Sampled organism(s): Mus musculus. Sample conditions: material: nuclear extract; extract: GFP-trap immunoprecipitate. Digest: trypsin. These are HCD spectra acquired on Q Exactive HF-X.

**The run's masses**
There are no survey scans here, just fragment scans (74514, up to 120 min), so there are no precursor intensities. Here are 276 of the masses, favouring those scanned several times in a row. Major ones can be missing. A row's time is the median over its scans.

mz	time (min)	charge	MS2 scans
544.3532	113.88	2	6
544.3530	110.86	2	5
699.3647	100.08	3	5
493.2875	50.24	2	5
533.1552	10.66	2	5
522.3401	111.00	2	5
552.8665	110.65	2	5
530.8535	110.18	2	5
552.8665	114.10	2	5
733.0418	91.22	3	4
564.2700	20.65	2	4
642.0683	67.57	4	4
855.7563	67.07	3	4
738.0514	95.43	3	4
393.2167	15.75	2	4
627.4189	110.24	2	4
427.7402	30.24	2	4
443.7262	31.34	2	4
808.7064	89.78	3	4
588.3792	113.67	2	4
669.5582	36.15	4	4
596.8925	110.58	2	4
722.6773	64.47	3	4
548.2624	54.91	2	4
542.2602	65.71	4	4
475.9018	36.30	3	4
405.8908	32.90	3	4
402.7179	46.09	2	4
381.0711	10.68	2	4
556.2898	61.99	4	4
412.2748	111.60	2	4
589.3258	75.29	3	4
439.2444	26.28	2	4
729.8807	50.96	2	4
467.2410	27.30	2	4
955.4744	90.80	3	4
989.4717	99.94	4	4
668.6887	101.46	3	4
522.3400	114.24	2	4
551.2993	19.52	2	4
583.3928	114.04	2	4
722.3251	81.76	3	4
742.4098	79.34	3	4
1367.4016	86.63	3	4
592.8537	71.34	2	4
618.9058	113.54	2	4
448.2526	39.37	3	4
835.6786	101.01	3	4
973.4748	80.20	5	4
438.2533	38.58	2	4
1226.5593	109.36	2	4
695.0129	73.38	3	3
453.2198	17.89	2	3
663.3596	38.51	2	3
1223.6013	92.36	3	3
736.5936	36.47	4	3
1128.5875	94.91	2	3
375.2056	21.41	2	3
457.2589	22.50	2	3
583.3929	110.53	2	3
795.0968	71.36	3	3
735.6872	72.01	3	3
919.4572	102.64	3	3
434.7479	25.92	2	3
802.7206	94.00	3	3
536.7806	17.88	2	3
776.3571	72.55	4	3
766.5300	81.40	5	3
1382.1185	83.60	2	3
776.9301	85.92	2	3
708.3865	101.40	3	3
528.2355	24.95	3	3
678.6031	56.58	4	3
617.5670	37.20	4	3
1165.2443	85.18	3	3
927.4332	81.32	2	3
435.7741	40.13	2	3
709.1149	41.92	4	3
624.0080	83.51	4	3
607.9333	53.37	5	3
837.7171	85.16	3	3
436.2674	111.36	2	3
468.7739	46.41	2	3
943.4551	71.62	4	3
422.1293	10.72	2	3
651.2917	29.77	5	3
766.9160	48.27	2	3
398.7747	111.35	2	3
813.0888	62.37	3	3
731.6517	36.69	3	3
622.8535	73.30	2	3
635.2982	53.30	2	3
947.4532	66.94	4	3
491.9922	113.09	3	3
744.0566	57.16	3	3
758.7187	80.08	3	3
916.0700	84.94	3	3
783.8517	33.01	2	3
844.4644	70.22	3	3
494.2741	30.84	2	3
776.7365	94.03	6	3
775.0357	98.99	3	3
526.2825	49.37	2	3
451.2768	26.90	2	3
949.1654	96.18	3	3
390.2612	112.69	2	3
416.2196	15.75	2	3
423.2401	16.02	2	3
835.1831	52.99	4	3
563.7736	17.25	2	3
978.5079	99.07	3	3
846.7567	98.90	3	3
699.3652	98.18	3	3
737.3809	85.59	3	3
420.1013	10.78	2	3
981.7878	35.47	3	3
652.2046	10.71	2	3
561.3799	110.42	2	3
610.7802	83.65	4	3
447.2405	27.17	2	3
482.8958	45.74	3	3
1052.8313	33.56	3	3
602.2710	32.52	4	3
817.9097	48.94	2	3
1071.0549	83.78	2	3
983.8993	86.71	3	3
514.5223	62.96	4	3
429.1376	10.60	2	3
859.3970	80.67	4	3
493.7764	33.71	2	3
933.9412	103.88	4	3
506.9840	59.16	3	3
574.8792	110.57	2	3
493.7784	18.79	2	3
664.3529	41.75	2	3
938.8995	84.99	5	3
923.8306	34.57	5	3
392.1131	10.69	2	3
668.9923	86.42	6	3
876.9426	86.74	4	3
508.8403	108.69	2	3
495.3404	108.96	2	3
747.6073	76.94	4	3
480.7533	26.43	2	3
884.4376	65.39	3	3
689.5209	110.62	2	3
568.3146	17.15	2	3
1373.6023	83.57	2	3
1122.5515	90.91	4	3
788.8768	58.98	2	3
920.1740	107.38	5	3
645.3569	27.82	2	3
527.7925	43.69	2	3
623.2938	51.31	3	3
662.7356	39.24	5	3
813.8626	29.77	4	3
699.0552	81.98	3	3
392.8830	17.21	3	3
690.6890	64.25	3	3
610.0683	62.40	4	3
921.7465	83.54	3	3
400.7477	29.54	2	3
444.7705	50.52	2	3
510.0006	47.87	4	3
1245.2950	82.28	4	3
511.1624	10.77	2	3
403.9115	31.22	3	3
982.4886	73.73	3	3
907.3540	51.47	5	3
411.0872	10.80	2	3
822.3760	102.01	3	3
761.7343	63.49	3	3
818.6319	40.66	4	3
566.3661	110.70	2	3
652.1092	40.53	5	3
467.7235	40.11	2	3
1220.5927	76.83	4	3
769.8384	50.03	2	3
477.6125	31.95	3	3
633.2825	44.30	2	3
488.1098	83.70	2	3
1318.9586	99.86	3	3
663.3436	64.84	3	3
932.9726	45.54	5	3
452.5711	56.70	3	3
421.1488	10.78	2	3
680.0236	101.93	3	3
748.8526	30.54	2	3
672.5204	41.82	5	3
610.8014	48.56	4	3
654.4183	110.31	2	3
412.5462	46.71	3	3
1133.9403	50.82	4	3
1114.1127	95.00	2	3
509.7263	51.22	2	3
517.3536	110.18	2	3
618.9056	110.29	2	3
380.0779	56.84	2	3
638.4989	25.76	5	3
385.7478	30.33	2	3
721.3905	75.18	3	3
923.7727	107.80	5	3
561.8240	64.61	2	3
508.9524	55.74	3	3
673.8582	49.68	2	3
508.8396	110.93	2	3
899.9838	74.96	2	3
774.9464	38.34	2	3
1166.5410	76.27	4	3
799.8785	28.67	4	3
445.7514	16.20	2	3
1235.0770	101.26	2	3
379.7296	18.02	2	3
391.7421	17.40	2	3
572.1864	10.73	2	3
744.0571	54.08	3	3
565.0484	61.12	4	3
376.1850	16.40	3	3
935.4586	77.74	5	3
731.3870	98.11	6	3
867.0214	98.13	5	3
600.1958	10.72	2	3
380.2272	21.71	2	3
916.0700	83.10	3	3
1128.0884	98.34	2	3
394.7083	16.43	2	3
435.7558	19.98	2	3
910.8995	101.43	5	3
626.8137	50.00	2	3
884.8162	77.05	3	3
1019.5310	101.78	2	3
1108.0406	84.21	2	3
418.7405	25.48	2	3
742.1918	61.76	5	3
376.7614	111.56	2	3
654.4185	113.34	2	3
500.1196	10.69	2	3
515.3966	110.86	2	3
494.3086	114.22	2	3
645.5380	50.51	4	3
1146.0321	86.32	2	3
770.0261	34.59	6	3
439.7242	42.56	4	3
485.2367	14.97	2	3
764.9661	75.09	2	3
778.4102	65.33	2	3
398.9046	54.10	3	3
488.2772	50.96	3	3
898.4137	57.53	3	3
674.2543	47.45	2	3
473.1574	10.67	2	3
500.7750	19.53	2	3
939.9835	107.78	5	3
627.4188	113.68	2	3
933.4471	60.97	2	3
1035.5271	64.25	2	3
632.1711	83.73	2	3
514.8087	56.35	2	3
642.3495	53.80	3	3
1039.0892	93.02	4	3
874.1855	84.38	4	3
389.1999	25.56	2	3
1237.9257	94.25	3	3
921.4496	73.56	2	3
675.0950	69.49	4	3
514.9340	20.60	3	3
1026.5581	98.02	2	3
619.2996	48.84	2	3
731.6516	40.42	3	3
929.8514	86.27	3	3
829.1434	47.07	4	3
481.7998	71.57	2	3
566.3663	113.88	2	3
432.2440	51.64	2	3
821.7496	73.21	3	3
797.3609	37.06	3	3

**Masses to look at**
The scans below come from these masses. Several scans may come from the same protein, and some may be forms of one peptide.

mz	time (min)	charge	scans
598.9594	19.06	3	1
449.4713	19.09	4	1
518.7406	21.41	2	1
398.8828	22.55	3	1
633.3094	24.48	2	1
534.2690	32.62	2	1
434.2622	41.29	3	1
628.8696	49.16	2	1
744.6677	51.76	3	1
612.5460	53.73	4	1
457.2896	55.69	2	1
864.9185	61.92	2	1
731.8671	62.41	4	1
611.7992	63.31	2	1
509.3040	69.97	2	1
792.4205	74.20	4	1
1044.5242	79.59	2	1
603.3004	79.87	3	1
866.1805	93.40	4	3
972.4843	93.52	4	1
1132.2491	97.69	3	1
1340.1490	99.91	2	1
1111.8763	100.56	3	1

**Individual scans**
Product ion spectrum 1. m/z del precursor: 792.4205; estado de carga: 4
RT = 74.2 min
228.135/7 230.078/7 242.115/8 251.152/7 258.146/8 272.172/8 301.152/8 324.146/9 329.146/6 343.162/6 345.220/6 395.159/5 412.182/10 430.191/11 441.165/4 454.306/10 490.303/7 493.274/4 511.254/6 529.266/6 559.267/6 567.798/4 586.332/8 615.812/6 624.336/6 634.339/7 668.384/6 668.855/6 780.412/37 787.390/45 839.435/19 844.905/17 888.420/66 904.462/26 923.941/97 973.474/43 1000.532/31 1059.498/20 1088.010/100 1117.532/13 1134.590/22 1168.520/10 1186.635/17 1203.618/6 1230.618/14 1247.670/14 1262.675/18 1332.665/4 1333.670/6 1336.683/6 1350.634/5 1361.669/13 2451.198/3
Top hit: KFITPESTVMLLEAQAATGGIIDPHRNEK - fairly confident, 90%
Ions assigned:
ion	m/z
y2-H2O	258.146
b4	490.303
b9-H2O++	493.274
y4-NH3	529.266
b10++	567.798
b11++	624.336
y12++	668.855
y6	780.412
y16++	839.435
b8	904.462
b10	1134.590
b11	1247.670
y12	1336.683

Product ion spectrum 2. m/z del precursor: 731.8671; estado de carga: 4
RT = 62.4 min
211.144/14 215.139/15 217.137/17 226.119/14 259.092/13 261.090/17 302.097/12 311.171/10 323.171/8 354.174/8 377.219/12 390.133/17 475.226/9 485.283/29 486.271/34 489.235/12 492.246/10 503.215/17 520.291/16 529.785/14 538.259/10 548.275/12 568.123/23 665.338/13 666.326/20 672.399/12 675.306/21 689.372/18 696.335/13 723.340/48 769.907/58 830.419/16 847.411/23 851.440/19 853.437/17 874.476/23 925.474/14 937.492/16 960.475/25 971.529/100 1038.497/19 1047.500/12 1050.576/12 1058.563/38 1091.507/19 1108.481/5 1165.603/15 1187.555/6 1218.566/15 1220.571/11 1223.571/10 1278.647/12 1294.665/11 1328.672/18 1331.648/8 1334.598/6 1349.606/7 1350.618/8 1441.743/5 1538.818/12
Top hit: AQQIHSQSSQQYPLYDLDLGKFTEK - fairly confident, 90%
Ions assigned:
ion	m/z
b9-H2O++	475.226
b6	665.338
y13++	769.907
y14++	851.440
y8	937.492
y9	1050.576
y10	1165.603
b11	1223.571
y11	1328.672
y12	1441.743
y13	1538.818

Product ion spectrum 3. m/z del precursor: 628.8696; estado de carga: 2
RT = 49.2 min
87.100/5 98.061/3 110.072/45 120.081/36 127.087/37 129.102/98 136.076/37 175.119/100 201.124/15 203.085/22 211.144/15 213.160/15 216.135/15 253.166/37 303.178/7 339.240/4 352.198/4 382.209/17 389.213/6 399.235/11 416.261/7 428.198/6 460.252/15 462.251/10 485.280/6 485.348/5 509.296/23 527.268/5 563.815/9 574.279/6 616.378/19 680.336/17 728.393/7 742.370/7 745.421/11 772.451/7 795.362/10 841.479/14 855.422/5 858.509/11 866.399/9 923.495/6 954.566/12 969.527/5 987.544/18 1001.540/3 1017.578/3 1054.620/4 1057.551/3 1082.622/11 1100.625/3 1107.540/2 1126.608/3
Top hit: LRELESILQR - confident, 99%
Ions assigned:
ion	m/z
y1	175.119
b2-NH3	253.166
y2	303.178
b3-NH3	382.209
b3	399.235
y3	416.261
y9-NH3++	563.815
y5	616.378
b6	728.393
y6	745.421
b7	841.479
y7	858.509
b8	954.566
y8-H2O	969.527
y8	987.544
a9	1054.620
b9	1082.622

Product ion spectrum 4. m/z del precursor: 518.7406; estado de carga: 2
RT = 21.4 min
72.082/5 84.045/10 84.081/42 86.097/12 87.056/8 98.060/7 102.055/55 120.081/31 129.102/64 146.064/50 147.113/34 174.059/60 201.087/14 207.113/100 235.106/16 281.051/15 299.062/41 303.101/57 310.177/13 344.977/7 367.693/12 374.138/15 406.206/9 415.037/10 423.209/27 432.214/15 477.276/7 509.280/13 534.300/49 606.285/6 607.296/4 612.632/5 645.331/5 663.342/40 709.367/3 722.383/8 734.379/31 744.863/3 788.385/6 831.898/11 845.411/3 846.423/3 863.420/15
Top hit: (ac)-MEAEGSSRK - confident, 99%
Ions assigned:
ion	m/z
immonium E-H2O	84.045
immonium K-NH3	84.081
immonium E	102.055
y1-H2O	129.102
a1	146.064
y1	147.113
b1	174.059
EA internal	201.087
b2	303.101
y7++	367.693
b3	374.138
y8-H2O++	423.209
y8++	432.214
y4	477.276
y5	534.300
y6-H2O	645.331
y6	663.342
y7	734.379
y8-H2O	845.411
y8	863.420

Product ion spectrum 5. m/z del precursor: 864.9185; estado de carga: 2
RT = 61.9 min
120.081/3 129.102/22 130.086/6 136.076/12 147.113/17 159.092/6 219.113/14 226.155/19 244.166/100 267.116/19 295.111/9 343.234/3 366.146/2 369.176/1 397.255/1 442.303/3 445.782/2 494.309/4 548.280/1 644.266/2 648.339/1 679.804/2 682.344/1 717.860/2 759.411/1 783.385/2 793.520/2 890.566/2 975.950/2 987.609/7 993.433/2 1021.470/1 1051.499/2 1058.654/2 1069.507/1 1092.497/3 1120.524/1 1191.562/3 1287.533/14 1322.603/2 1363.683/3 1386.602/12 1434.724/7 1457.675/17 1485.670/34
Top hit: YM(ox)ACCLLYRGD(-h2o)VVPK - doubtful, 35%
Ions assigned:
ion	m/z
y1-H2O	129.102
y1-NH3	130.086
immonium Y	136.076
y1	147.113
y2-H2O	226.155
y2	244.166
y3	343.234
y4	442.303
b11++	644.266
y14++	783.385
b11	1287.533
b12-CH4SO	1322.603
b12	1386.602
a13	1457.675
b13	1485.670

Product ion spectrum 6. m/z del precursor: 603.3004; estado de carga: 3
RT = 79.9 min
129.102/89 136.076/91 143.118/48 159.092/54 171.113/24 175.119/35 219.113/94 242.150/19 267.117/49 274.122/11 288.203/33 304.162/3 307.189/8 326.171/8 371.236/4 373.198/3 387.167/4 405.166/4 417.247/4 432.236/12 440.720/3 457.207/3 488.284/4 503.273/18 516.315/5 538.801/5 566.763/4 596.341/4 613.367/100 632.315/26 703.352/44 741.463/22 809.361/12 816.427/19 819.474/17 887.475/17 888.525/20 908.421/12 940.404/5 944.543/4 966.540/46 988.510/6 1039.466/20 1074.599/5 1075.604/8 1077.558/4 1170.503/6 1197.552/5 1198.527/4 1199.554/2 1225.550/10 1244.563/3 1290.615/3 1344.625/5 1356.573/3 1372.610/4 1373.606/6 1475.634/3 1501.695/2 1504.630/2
Top hit: AVCMLSNTTAIAEAWAR - confident, 99%
Ions assigned:
ion	m/z
a2	143.118
immonium W	159.092
b2	171.113
y1	175.119
b3	274.122
EAW internal	387.167
b4	405.166
y3	432.236
y4	503.273
y5	632.315
y6	703.352
y8	887.475
Probably co-isolated: YMFFNREDVMWFKPVELR, 4+, precursor 602.55. Ions: y2 288.203, y3 417.247, y4 516.315, y5 613.367, y6 741.463, y7 888.525

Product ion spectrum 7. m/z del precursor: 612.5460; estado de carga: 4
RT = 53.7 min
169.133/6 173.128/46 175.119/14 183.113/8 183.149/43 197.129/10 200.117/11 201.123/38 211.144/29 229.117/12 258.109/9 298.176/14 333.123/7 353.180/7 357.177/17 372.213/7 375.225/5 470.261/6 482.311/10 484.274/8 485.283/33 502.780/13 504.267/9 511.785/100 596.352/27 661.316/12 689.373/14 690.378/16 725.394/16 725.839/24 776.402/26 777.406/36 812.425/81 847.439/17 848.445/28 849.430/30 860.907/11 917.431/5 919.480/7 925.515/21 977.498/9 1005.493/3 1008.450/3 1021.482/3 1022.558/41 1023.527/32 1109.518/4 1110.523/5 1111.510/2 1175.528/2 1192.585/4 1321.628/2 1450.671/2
Top hit: VEQLGAEGNVEESQKVMDEVEK - confident, 99%
Ions assigned:
ion	m/z
a2	201.123
b2	229.117
b3	357.177
y3	375.225
b4	470.261
y4	504.267
y11++	661.316
y12++	725.839
b16++	849.430
y15++	860.907
y8	977.498
b11-NH3	1109.518
b11-NH3 isotope	1110.523
y10	1192.585
y11	1321.628
y12	1450.671
Probably co-isolated: SLPLSEGGPPLR, 2+, precursor 611.84. Ions: y1 175.119, b3 298.176, y4 482.311, y6 596.352, y7 725.394, y8 812.425, y9 925.515, y10 1022.558

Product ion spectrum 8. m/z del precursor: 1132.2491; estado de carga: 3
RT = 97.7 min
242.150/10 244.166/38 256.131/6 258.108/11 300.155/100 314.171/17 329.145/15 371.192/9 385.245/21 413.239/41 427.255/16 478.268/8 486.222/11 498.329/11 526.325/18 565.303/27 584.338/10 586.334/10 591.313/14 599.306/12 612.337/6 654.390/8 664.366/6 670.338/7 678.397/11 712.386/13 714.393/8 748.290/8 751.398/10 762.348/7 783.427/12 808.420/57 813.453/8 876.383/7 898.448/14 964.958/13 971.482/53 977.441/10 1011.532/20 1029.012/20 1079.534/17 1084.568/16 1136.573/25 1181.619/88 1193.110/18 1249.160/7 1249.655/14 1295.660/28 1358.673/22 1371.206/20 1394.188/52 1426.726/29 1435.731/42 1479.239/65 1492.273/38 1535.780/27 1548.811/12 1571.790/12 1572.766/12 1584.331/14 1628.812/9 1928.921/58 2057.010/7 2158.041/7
Top hit: VEALLQEDLLLTKPEMFENPLYGSVSSFPK - confident, 99%
Ions assigned:
ion	m/z
LQ internal	242.150
y2	244.166
QE internal	258.108
b3	300.155
EAL internal	314.171
LQE internal	371.192
a4	385.245
b4	413.239
EALL internal	427.255
y4	478.268
LQED internal	486.222
a5	498.329
b5	526.325
y5	565.303
y11++	591.313
b6	654.390
y6	664.366
y7	751.398
b7	783.427
y8	808.420
b8	898.448
y17++	964.958
y9	971.482
b9	1011.532
y18++	1029.012
y19++	1079.534
y10	1084.568
y11	1181.619
y22++	1249.160
y22++ isotope	1249.655
y12	1295.660
y24++	1371.206
y25-NH3++	1426.726
y14	1571.790
y17	1928.921
y18	2057.010
y19	2158.041

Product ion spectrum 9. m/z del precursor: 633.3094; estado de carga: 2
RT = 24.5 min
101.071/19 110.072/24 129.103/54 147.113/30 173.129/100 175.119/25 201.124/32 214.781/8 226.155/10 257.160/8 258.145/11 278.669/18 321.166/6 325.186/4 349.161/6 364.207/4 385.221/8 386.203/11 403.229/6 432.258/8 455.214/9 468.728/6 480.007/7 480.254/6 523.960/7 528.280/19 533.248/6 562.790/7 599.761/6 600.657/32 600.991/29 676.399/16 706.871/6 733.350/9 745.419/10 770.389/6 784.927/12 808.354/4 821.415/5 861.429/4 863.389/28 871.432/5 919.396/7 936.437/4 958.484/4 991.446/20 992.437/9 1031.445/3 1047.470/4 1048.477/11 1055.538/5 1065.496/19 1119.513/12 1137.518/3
Top hit: TVEDRFDQQK - confident, 99%
Ions assigned:
ion	m/z
immonium Q	101.071
y1-H2O	129.103
y1	147.113
a2	173.129
b2	201.124
y2-H2O	257.160
y2-NH3	258.145
y3-H2O	385.221
y3-NH3	386.203
y3	403.229
y7++	468.728
y8++	533.248
y6	821.415
b7	863.389
y7	936.437
b8	991.446
y8-H2O	1047.470
y8-NH3	1048.477
y8	1065.496
b9	1119.513

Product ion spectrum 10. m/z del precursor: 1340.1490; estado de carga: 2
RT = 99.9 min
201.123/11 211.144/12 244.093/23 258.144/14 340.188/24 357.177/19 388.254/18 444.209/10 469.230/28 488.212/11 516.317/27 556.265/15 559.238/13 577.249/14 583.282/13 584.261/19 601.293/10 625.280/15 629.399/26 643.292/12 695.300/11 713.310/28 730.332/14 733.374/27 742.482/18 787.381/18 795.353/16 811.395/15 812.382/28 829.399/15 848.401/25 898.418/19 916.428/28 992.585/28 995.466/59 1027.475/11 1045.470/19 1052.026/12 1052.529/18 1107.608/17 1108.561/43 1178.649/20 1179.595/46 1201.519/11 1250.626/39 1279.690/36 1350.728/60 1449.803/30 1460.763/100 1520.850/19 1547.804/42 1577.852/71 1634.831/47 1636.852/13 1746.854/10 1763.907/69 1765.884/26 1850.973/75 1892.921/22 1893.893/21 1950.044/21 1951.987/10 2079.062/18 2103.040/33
Top hit: SSSLSDPLEESSPIAAIFDTENLEK - confident, 99%
Ions assigned:
ion	m/z
SL internal	201.123
PL internal	211.144
b3-H2O	244.093
y2-H2O	258.144
PLE internal	340.188
b4-H2O	357.177
b5-H2O	444.209
PLEE internal	469.230
PLEES internal	556.265
b6-H2O	559.238
b6	577.249
PLEESS internal	643.292
y6	733.374
b8	787.381
y7	848.401
b9-H2O	898.418
b9	916.428
y8	995.466
b10-H2O	1027.475
b10	1045.470
y19++	1052.026
y19++ isotope	1052.529
y9	1108.561
y10	1179.595
b12-H2O	1201.519
y11	1250.626
y13	1460.763
y14	1547.804
y15	1634.831
y16-NH3	1746.854
y17	1892.921
y19	2103.040

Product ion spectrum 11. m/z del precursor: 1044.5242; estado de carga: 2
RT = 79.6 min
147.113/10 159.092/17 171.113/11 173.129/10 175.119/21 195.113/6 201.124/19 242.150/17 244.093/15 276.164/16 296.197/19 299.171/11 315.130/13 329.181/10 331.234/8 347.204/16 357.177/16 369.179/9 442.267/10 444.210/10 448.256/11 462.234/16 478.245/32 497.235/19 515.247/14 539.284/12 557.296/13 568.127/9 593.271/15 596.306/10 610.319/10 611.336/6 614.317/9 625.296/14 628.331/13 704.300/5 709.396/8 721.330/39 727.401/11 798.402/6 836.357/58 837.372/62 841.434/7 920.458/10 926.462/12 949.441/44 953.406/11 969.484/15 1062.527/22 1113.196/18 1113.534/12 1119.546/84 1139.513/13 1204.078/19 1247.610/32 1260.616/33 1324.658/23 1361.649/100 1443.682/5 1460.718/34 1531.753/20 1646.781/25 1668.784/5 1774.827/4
Top hit: LSLQDAVNQGLIDQDMATR - confident, 99%
Ions assigned:
ion	m/z
AV internal	171.113
a2	173.129
y1	175.119
b2	201.124
LQ internal	242.150
QD internal	244.093
y2	276.164
b3-H2O	296.197
QGL internal	299.171
QDA internal	315.130
SLQ internal	329.181
y3	347.204
LQD internal	357.177
b4	442.267
SLQD internal	444.210
y4	478.245
b5-H2O	539.284
b5	557.296
y5	593.271
b6-H2O	610.319
b6	628.331
y6-NH3	704.300
y6	721.330
b7	727.401
y7	836.357
b8	841.434
y8	949.441
y9	1062.527
y10	1119.546
y11	1247.610
y12	1361.649
y13-NH3	1443.682
y13	1460.718
y14	1531.753
y15	1646.781
y16	1774.827

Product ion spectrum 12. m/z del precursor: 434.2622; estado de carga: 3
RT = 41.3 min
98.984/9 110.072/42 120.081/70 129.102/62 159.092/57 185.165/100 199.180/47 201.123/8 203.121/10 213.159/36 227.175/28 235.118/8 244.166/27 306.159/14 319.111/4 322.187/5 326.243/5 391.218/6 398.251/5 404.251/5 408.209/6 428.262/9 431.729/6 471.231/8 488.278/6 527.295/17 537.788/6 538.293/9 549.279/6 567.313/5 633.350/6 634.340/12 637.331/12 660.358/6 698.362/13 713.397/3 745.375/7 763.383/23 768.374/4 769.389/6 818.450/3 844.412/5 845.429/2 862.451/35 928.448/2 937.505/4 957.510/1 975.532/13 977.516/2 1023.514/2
Top hit: LVILVETEKEK - confident, 99%
Ions assigned:
ion	m/z
y1-H2O	129.102
a2	185.165
b2	213.159
b3	326.243
y3	404.251
prec-H2O+++	428.262
y7++	431.729
y5	634.340
y6-H2O	745.375
y6	763.383
y7-NH3	845.429
y7	862.451
y8	975.532

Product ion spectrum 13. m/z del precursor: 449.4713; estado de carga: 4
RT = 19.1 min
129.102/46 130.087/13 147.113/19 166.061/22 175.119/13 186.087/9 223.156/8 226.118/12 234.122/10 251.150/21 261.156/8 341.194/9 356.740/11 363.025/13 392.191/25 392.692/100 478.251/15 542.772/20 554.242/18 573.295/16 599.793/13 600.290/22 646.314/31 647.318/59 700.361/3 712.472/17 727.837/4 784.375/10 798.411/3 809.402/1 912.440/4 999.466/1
Top hit: GRDYRDNTELPHHGK - fairly confident, 90%
Ions assigned:
ion	m/z
y1-H2O	129.102
y1-NH3	130.087
y1	147.113
y3	341.194
y4	478.251
b9++	554.242
b12++	727.837

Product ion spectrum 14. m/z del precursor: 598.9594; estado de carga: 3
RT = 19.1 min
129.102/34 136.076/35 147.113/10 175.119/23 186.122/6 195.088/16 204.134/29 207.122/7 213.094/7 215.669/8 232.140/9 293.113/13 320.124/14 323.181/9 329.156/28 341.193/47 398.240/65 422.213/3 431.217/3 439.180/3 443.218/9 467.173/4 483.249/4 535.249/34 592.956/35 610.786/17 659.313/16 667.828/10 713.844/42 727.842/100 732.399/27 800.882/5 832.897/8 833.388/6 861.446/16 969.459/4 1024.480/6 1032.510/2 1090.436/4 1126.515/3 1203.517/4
Same neutral mass as scan 13, at another charge and at about the same time. Shared peaks include that scan's b12++, y1 and y3.
Top hit: GRDYRDNTELPHHGK - confident, 99%
Ions assigned:
ion	m/z
y1-H2O	129.102
immonium Y	136.076
y1	147.113
y2-H2O	186.122
HG internal	195.088
y2	204.134
y3-H2O	323.181
b3	329.156
y3	341.193
prec-H2O+++	592.956
b10++	610.786
b11++	659.313
b12++	727.842

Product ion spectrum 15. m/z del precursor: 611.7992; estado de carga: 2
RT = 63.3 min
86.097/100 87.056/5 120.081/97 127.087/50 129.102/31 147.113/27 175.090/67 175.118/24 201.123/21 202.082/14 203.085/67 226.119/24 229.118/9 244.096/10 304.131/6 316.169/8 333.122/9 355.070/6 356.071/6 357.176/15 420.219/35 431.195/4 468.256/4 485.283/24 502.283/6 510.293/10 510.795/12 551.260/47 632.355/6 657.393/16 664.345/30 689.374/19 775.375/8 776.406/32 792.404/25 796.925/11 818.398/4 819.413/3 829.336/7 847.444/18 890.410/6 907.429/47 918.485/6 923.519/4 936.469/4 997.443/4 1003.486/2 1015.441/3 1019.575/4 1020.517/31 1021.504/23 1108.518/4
Top hit: AMLDQLMGTSR - confident, 99%
Ions assigned:
ion	m/z
immonium L/I	86.097
a2	175.090
y1	175.118
LD-CO internal	201.123
b2	203.085
LD internal	229.118
b3	316.169
LDQ internal	357.176
y4	420.219
b4	431.195
y5	551.260
y6	664.345
y7-NH3	775.375
y7	792.404
y8-NH3	890.410
y8	907.429
y9-NH3	1003.486
y9	1020.517

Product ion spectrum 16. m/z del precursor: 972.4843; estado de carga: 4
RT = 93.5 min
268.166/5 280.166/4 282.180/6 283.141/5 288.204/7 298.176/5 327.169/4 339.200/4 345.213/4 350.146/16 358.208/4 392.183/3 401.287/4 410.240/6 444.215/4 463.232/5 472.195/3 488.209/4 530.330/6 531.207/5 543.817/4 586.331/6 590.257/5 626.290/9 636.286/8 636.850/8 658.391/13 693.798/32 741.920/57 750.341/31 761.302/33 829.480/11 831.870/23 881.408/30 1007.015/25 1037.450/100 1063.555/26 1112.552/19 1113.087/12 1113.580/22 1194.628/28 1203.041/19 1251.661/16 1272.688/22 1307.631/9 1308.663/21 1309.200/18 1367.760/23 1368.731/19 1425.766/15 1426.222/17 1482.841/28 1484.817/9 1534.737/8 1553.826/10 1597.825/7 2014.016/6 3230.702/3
Top hit: TRDDSADYIPHDIYVIGTQEDPLGEKEWLELLR - confident, 99%
Ions assigned:
ion	m/z
PLG internal	268.166
y2	288.204
PHD internal	350.146
DYI internal	392.183
y3	401.287
IPHD internal	463.232
b4	488.209
y4	530.330
y8++	543.817
PHDIY internal	626.290
b11++	636.286
y10++	636.850
b12++	693.798
y12++	741.920
b13++	750.341
b7	761.302
y6	829.480
b14++	831.870
b15++	881.408
y17++	1007.015
b9	1037.450
y18++	1063.555
y19++	1113.087
y19++ isotope	1113.580
y20++	1194.628
b21++	1203.041
y10	1272.688
y22++	1308.663
y11-H2O	1367.760
y11-NH3	1368.731
y12	1482.841

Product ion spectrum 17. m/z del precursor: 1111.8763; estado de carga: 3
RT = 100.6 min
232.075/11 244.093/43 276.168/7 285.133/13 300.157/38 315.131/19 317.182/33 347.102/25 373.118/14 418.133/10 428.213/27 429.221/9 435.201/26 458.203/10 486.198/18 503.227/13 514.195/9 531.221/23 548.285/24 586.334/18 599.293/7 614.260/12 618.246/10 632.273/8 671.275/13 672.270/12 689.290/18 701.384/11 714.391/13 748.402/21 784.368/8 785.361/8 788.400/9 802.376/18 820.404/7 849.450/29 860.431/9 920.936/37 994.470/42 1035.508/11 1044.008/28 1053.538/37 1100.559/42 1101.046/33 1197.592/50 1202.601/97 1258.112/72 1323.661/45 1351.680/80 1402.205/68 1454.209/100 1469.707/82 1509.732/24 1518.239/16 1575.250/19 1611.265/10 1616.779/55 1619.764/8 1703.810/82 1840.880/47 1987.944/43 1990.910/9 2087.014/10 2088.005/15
Top hit: LADQCTGLQGFLVFHSFGGGTGSGFTSLLMER - confident, 99%
Ions assigned:
ion	m/z
QC internal	232.075
DQ internal	244.093
FH internal	285.133
b3	300.157
ADQ internal	315.131
DQC internal	347.102
b4	428.213
y3	435.201
a5	503.227
b5-NH3	514.195
b5	531.221
y4	548.285
y11++	599.293
b6-H2O	614.260
b6	632.273
b7-H2O	671.275
b7-NH3	672.270
b7	689.290
y6	748.402
b8-H2O	784.368
b8-NH3	785.361
b8	802.376
y7	849.450
y18++	920.936
y19++	994.470
y20-NH3++	1035.508
y20++	1044.008
y9	1053.538
y21++	1100.559
y11	1197.592
y23++	1202.601
y24-NH3++	1258.112
y26++	1351.680
y27++	1402.205
y15	1469.707
y30++	1575.250
y16	1616.779
y17	1703.810
y18	1840.880
y19	1987.944
y20	2087.014
y20 isotope	2088.005

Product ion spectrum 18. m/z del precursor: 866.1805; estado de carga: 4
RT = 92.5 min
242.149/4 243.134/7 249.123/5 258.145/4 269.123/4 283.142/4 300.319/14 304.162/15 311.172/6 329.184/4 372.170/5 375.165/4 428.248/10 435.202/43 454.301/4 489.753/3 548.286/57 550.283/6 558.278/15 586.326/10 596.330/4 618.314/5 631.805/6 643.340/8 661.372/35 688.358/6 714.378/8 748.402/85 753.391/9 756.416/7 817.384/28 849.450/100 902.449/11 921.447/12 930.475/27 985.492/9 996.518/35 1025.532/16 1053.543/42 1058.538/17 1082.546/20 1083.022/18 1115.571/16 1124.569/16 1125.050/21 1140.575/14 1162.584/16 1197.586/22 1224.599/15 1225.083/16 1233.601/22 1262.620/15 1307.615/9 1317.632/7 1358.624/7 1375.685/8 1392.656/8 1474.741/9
Relative to scan 17, the neutral mass is about 128.09 Da heavier. Shared peaks include scan 17's y3, y4, y6, y7, y9 and y11. Shifted by that mass: scan 17's b3 to 428.248 (b4 here), b7 to 817.384 (b8 here), b8 to 930.475 (b9 here).
Top hit: KLADQCTGLQGFLVFHSFGGGTGSGFTSLLMER - confident, 99%
Ions assigned:
ion	m/z
LQ internal	242.149
FT internal	249.123
y2	304.162
b7-NH3++	372.170
b4	428.248
y3	435.202
y8-H2O++	489.753
y4	548.286
b11++	558.278
b12++	631.805
y5	661.372
b13++	688.358
y6	748.402
b8	817.384
y7	849.450
b9	930.475
y8	996.518
b19++	1025.532
y9	1053.543
b10	1058.538
b21++	1082.546
b11	1115.571
b22-NH3++	1124.569
y10	1140.575
y11	1197.586
b25-H2O++	1224.599
b25-NH3++	1225.083
b25++	1233.601
b12	1262.620
b13	1375.685
b28-NH3++	1392.656

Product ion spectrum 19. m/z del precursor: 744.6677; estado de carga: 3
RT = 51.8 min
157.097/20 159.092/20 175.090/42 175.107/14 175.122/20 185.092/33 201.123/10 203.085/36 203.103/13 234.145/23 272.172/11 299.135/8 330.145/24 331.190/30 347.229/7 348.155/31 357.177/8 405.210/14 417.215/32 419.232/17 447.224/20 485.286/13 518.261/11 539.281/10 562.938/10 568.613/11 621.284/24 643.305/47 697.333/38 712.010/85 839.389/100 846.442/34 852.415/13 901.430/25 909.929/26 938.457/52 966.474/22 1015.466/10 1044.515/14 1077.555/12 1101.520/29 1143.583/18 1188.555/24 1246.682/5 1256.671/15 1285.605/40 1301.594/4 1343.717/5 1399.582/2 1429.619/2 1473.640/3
Against scan 15, the neutral mass is about 1009.40 Da heavier. The peaks in common include that scan's b2 and y1. Moved by the same mass: scan 15's y4 to 1429.619 (y12 here).
Top hit: AMLDQLMGTS(ph)RDGDTTRQR - leaning, 70%; else AMLDQLMGT(ph)SRDGDTTRQR - doubtful, 20%
These differ only in where the modification sits.
Ions assigned (first sequence):
ion	m/z
a2	175.090
y1	175.122
b2	203.085
y5++	331.190
LDQ internal	357.177
y7++	417.215
prec-H3PO4+++	712.010
y15-H3PO4++	852.415
y16-H3PO4++	909.929
y17-H3PO4++	966.474
y17++	1015.466
b12-H3PO4	1301.594
b12	1399.582
y12	1429.619
b14-H3PO4	1473.640

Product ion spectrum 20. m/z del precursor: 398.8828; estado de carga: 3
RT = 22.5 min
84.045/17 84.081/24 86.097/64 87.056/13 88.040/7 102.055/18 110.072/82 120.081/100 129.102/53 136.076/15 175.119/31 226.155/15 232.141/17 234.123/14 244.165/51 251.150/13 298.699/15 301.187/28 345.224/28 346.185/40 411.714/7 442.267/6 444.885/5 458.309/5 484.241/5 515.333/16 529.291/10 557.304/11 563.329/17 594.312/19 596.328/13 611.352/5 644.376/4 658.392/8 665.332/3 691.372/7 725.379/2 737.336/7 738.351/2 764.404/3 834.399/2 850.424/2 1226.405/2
Top hit: HRQEEGLLGR - confident, 99%
Ions assigned:
ion	m/z
immonium E-H2O	84.045
immonium L/I	86.097
immonium E	102.055
immonium H	110.072
y1	175.119
y2	232.141
y3	345.224
y4	458.309
y5	515.333
y9++	529.291
y6	644.376
b6	737.336
b7	850.424

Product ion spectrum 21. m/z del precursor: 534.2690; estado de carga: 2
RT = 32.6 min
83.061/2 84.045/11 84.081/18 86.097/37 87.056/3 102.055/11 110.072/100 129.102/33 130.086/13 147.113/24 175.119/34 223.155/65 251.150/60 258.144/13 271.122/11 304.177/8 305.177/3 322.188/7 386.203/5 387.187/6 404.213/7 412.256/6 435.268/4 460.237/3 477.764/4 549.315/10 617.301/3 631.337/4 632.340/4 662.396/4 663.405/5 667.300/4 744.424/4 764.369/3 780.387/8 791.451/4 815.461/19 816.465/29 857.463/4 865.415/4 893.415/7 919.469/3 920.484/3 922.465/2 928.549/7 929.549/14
Top hit: unassigned
Seems to contain ions of: HLALNLQEK, 2+, precursor 533.31. Ions: y1 147.113, b2 251.150, b3 322.188, y3 404.213, b5 549.315, y5 631.337, b6 662.396, y6 744.424, y7 815.461, y8 928.549

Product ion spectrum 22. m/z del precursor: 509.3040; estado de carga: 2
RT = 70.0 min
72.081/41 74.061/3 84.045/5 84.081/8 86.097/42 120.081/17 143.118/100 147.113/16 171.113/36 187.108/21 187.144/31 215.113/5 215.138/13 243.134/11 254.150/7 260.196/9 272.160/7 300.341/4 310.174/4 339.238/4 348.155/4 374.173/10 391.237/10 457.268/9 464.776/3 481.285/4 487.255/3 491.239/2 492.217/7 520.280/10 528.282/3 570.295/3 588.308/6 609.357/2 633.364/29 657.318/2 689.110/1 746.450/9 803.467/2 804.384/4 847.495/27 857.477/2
Top hit: AVTILEMIK - confident, 99%
Ions assigned:
ion	m/z
immonium V	72.081
immonium T	74.061
immonium E-H2O	84.045
immonium K-NH3	84.081
immonium L/I	86.097
a2	143.118
y1	147.113
b2	171.113
TI-CO internal	187.144
TI internal	215.138
LE internal	243.134
b3-H2O	254.150
y2	260.196
b3	272.160
LEM internal	374.173
y3	391.237
TILE internal	457.268
y8-H2O++	464.776
ILEM internal	487.255
y4	520.280
b6-H2O	609.357
y5	633.364
y6	746.450
y7	847.495

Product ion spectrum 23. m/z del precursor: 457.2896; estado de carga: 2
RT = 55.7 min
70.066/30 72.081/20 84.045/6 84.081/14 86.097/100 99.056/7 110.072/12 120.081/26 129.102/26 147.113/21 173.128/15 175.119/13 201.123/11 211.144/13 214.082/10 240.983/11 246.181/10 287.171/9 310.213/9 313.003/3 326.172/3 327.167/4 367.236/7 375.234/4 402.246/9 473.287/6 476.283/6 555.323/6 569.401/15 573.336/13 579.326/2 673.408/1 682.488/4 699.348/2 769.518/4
Top hit: GSSLIPLVK - confident, 99%
Ions assigned:
ion	m/z
immonium P	70.066
immonium V	72.081
immonium K-NH3	84.081
immonium L/I	86.097
y1-H2O	129.102
y1	147.113
SL-CO internal	173.128
SL internal	201.123
IP internal	211.144
b3-H2O	214.082
y2	246.181
PLV internal	310.213
b4-H2O	327.167
y5	569.401
y6	682.488
y7	769.518

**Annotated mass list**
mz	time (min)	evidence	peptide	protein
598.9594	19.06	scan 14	GRDYRDNTELPHHGK	Inpp5d
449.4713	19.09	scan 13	GRDYRDNTELPHHGK	Inpp5d
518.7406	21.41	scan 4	(ac)-MEAEGSSRK	Rhox5
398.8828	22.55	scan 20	HRQEEGLLGR	Inpp5d
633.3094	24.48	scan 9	TVEDRFDQQK	Dsp
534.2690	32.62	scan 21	unknown	-
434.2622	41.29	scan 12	LVILVETEKEK	Inpp5d
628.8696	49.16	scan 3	LRELESILQR	Rhox5
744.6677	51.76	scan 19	AMLDQLMGTS(ph)RDGDTTRQR (site uncertain)	Luc7l2
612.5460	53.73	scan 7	VEQLGAEGNVEESQKVMDEVEK	Luc7l2
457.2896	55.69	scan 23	GSSLIPLVK	Epc1
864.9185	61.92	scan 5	YM(ox)ACCLLYRGD(-h2o)VVPK (only a guess)	Tuba1a (or a close relative), if the peptide is right
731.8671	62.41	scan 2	AQQIHSQSSQQYPLYDLDLGKFTEK	Dsp
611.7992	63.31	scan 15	AMLDQLMGTSR	Luc7l2
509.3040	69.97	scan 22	AVTILEMIK	Epc1
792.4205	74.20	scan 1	KFITPESTVMLLEAQAATGGIIDPHRNEK	Dsp
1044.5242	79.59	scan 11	LSLQDAVNQGLIDQDMATR	Dsp
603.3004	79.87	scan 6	AVCMLSNTTAIAEAWAR	Tuba1a (or a close relative)
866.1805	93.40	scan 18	KLADQCTGLQGFLVFHSFGGGTGSGFTSLLMER	Tuba1a (or a close relative)
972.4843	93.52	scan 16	TRDDSADYIPHDIYVIGTQEDPLGEKEWLELLR	Inpp5d
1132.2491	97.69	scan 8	VEALLQEDLLLTKPEMFENPLYGSVSSFPK	Inpp5d
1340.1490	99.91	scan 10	SSSLSDPLEESSPIAAIFDTENLEK	Dsp
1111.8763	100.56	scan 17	LADQCTGLQGFLVFHSFGGGTGSGFTSLLMER	Tuba1a (or a close relative)

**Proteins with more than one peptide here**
- Scans 1, 2, 9, 10 and 11: 5 peptides of Desmoplakin (Dsp, E9Q557). These scans cover residues 847-871, 1139-1148, 2050-2078, 2618-2642 and 2681-2699 of its 2883 residues.
- Scans 3 and 4: 2 peptides of Homeobox protein Rhox5 (Rhox5, P52651). These scans cover residues 1-9 and 129-138 of its 210 residues.
- Scans 6, 17 and 18: 3 peptides of Tubulin alpha-1A chain (Tuba1a, P68369). These scans cover residues 124-156 and 374-390 of its 451 residues. Each could also come from a close relative. Scan 5 may belong here too.
- Scans 7, 15 and 19: 3 peptides of Putative RNA-binding protein Luc7-like 2 (Luc7l2, Q7TNC4). These scans cover residues 9-27 and 140-161 of its 392 residues.
- Scans 8, 12, 13, 14, 16 and 20: 5 peptides of Phosphatidylinositol 3,4,5-trisphosphate 5-phosphatase 1 (Inpp5d, Q9ES52). These scans cover residues 360-370, 437-469, 1000-1029 and 1163-1187 of its 1191 residues.
- Scans 22 and 23: 2 peptides of Enhancer of polycomb homolog 1 (Epc1, Q8C9X6). These scans cover residues 187-195 and 244-252 of its 813 residues.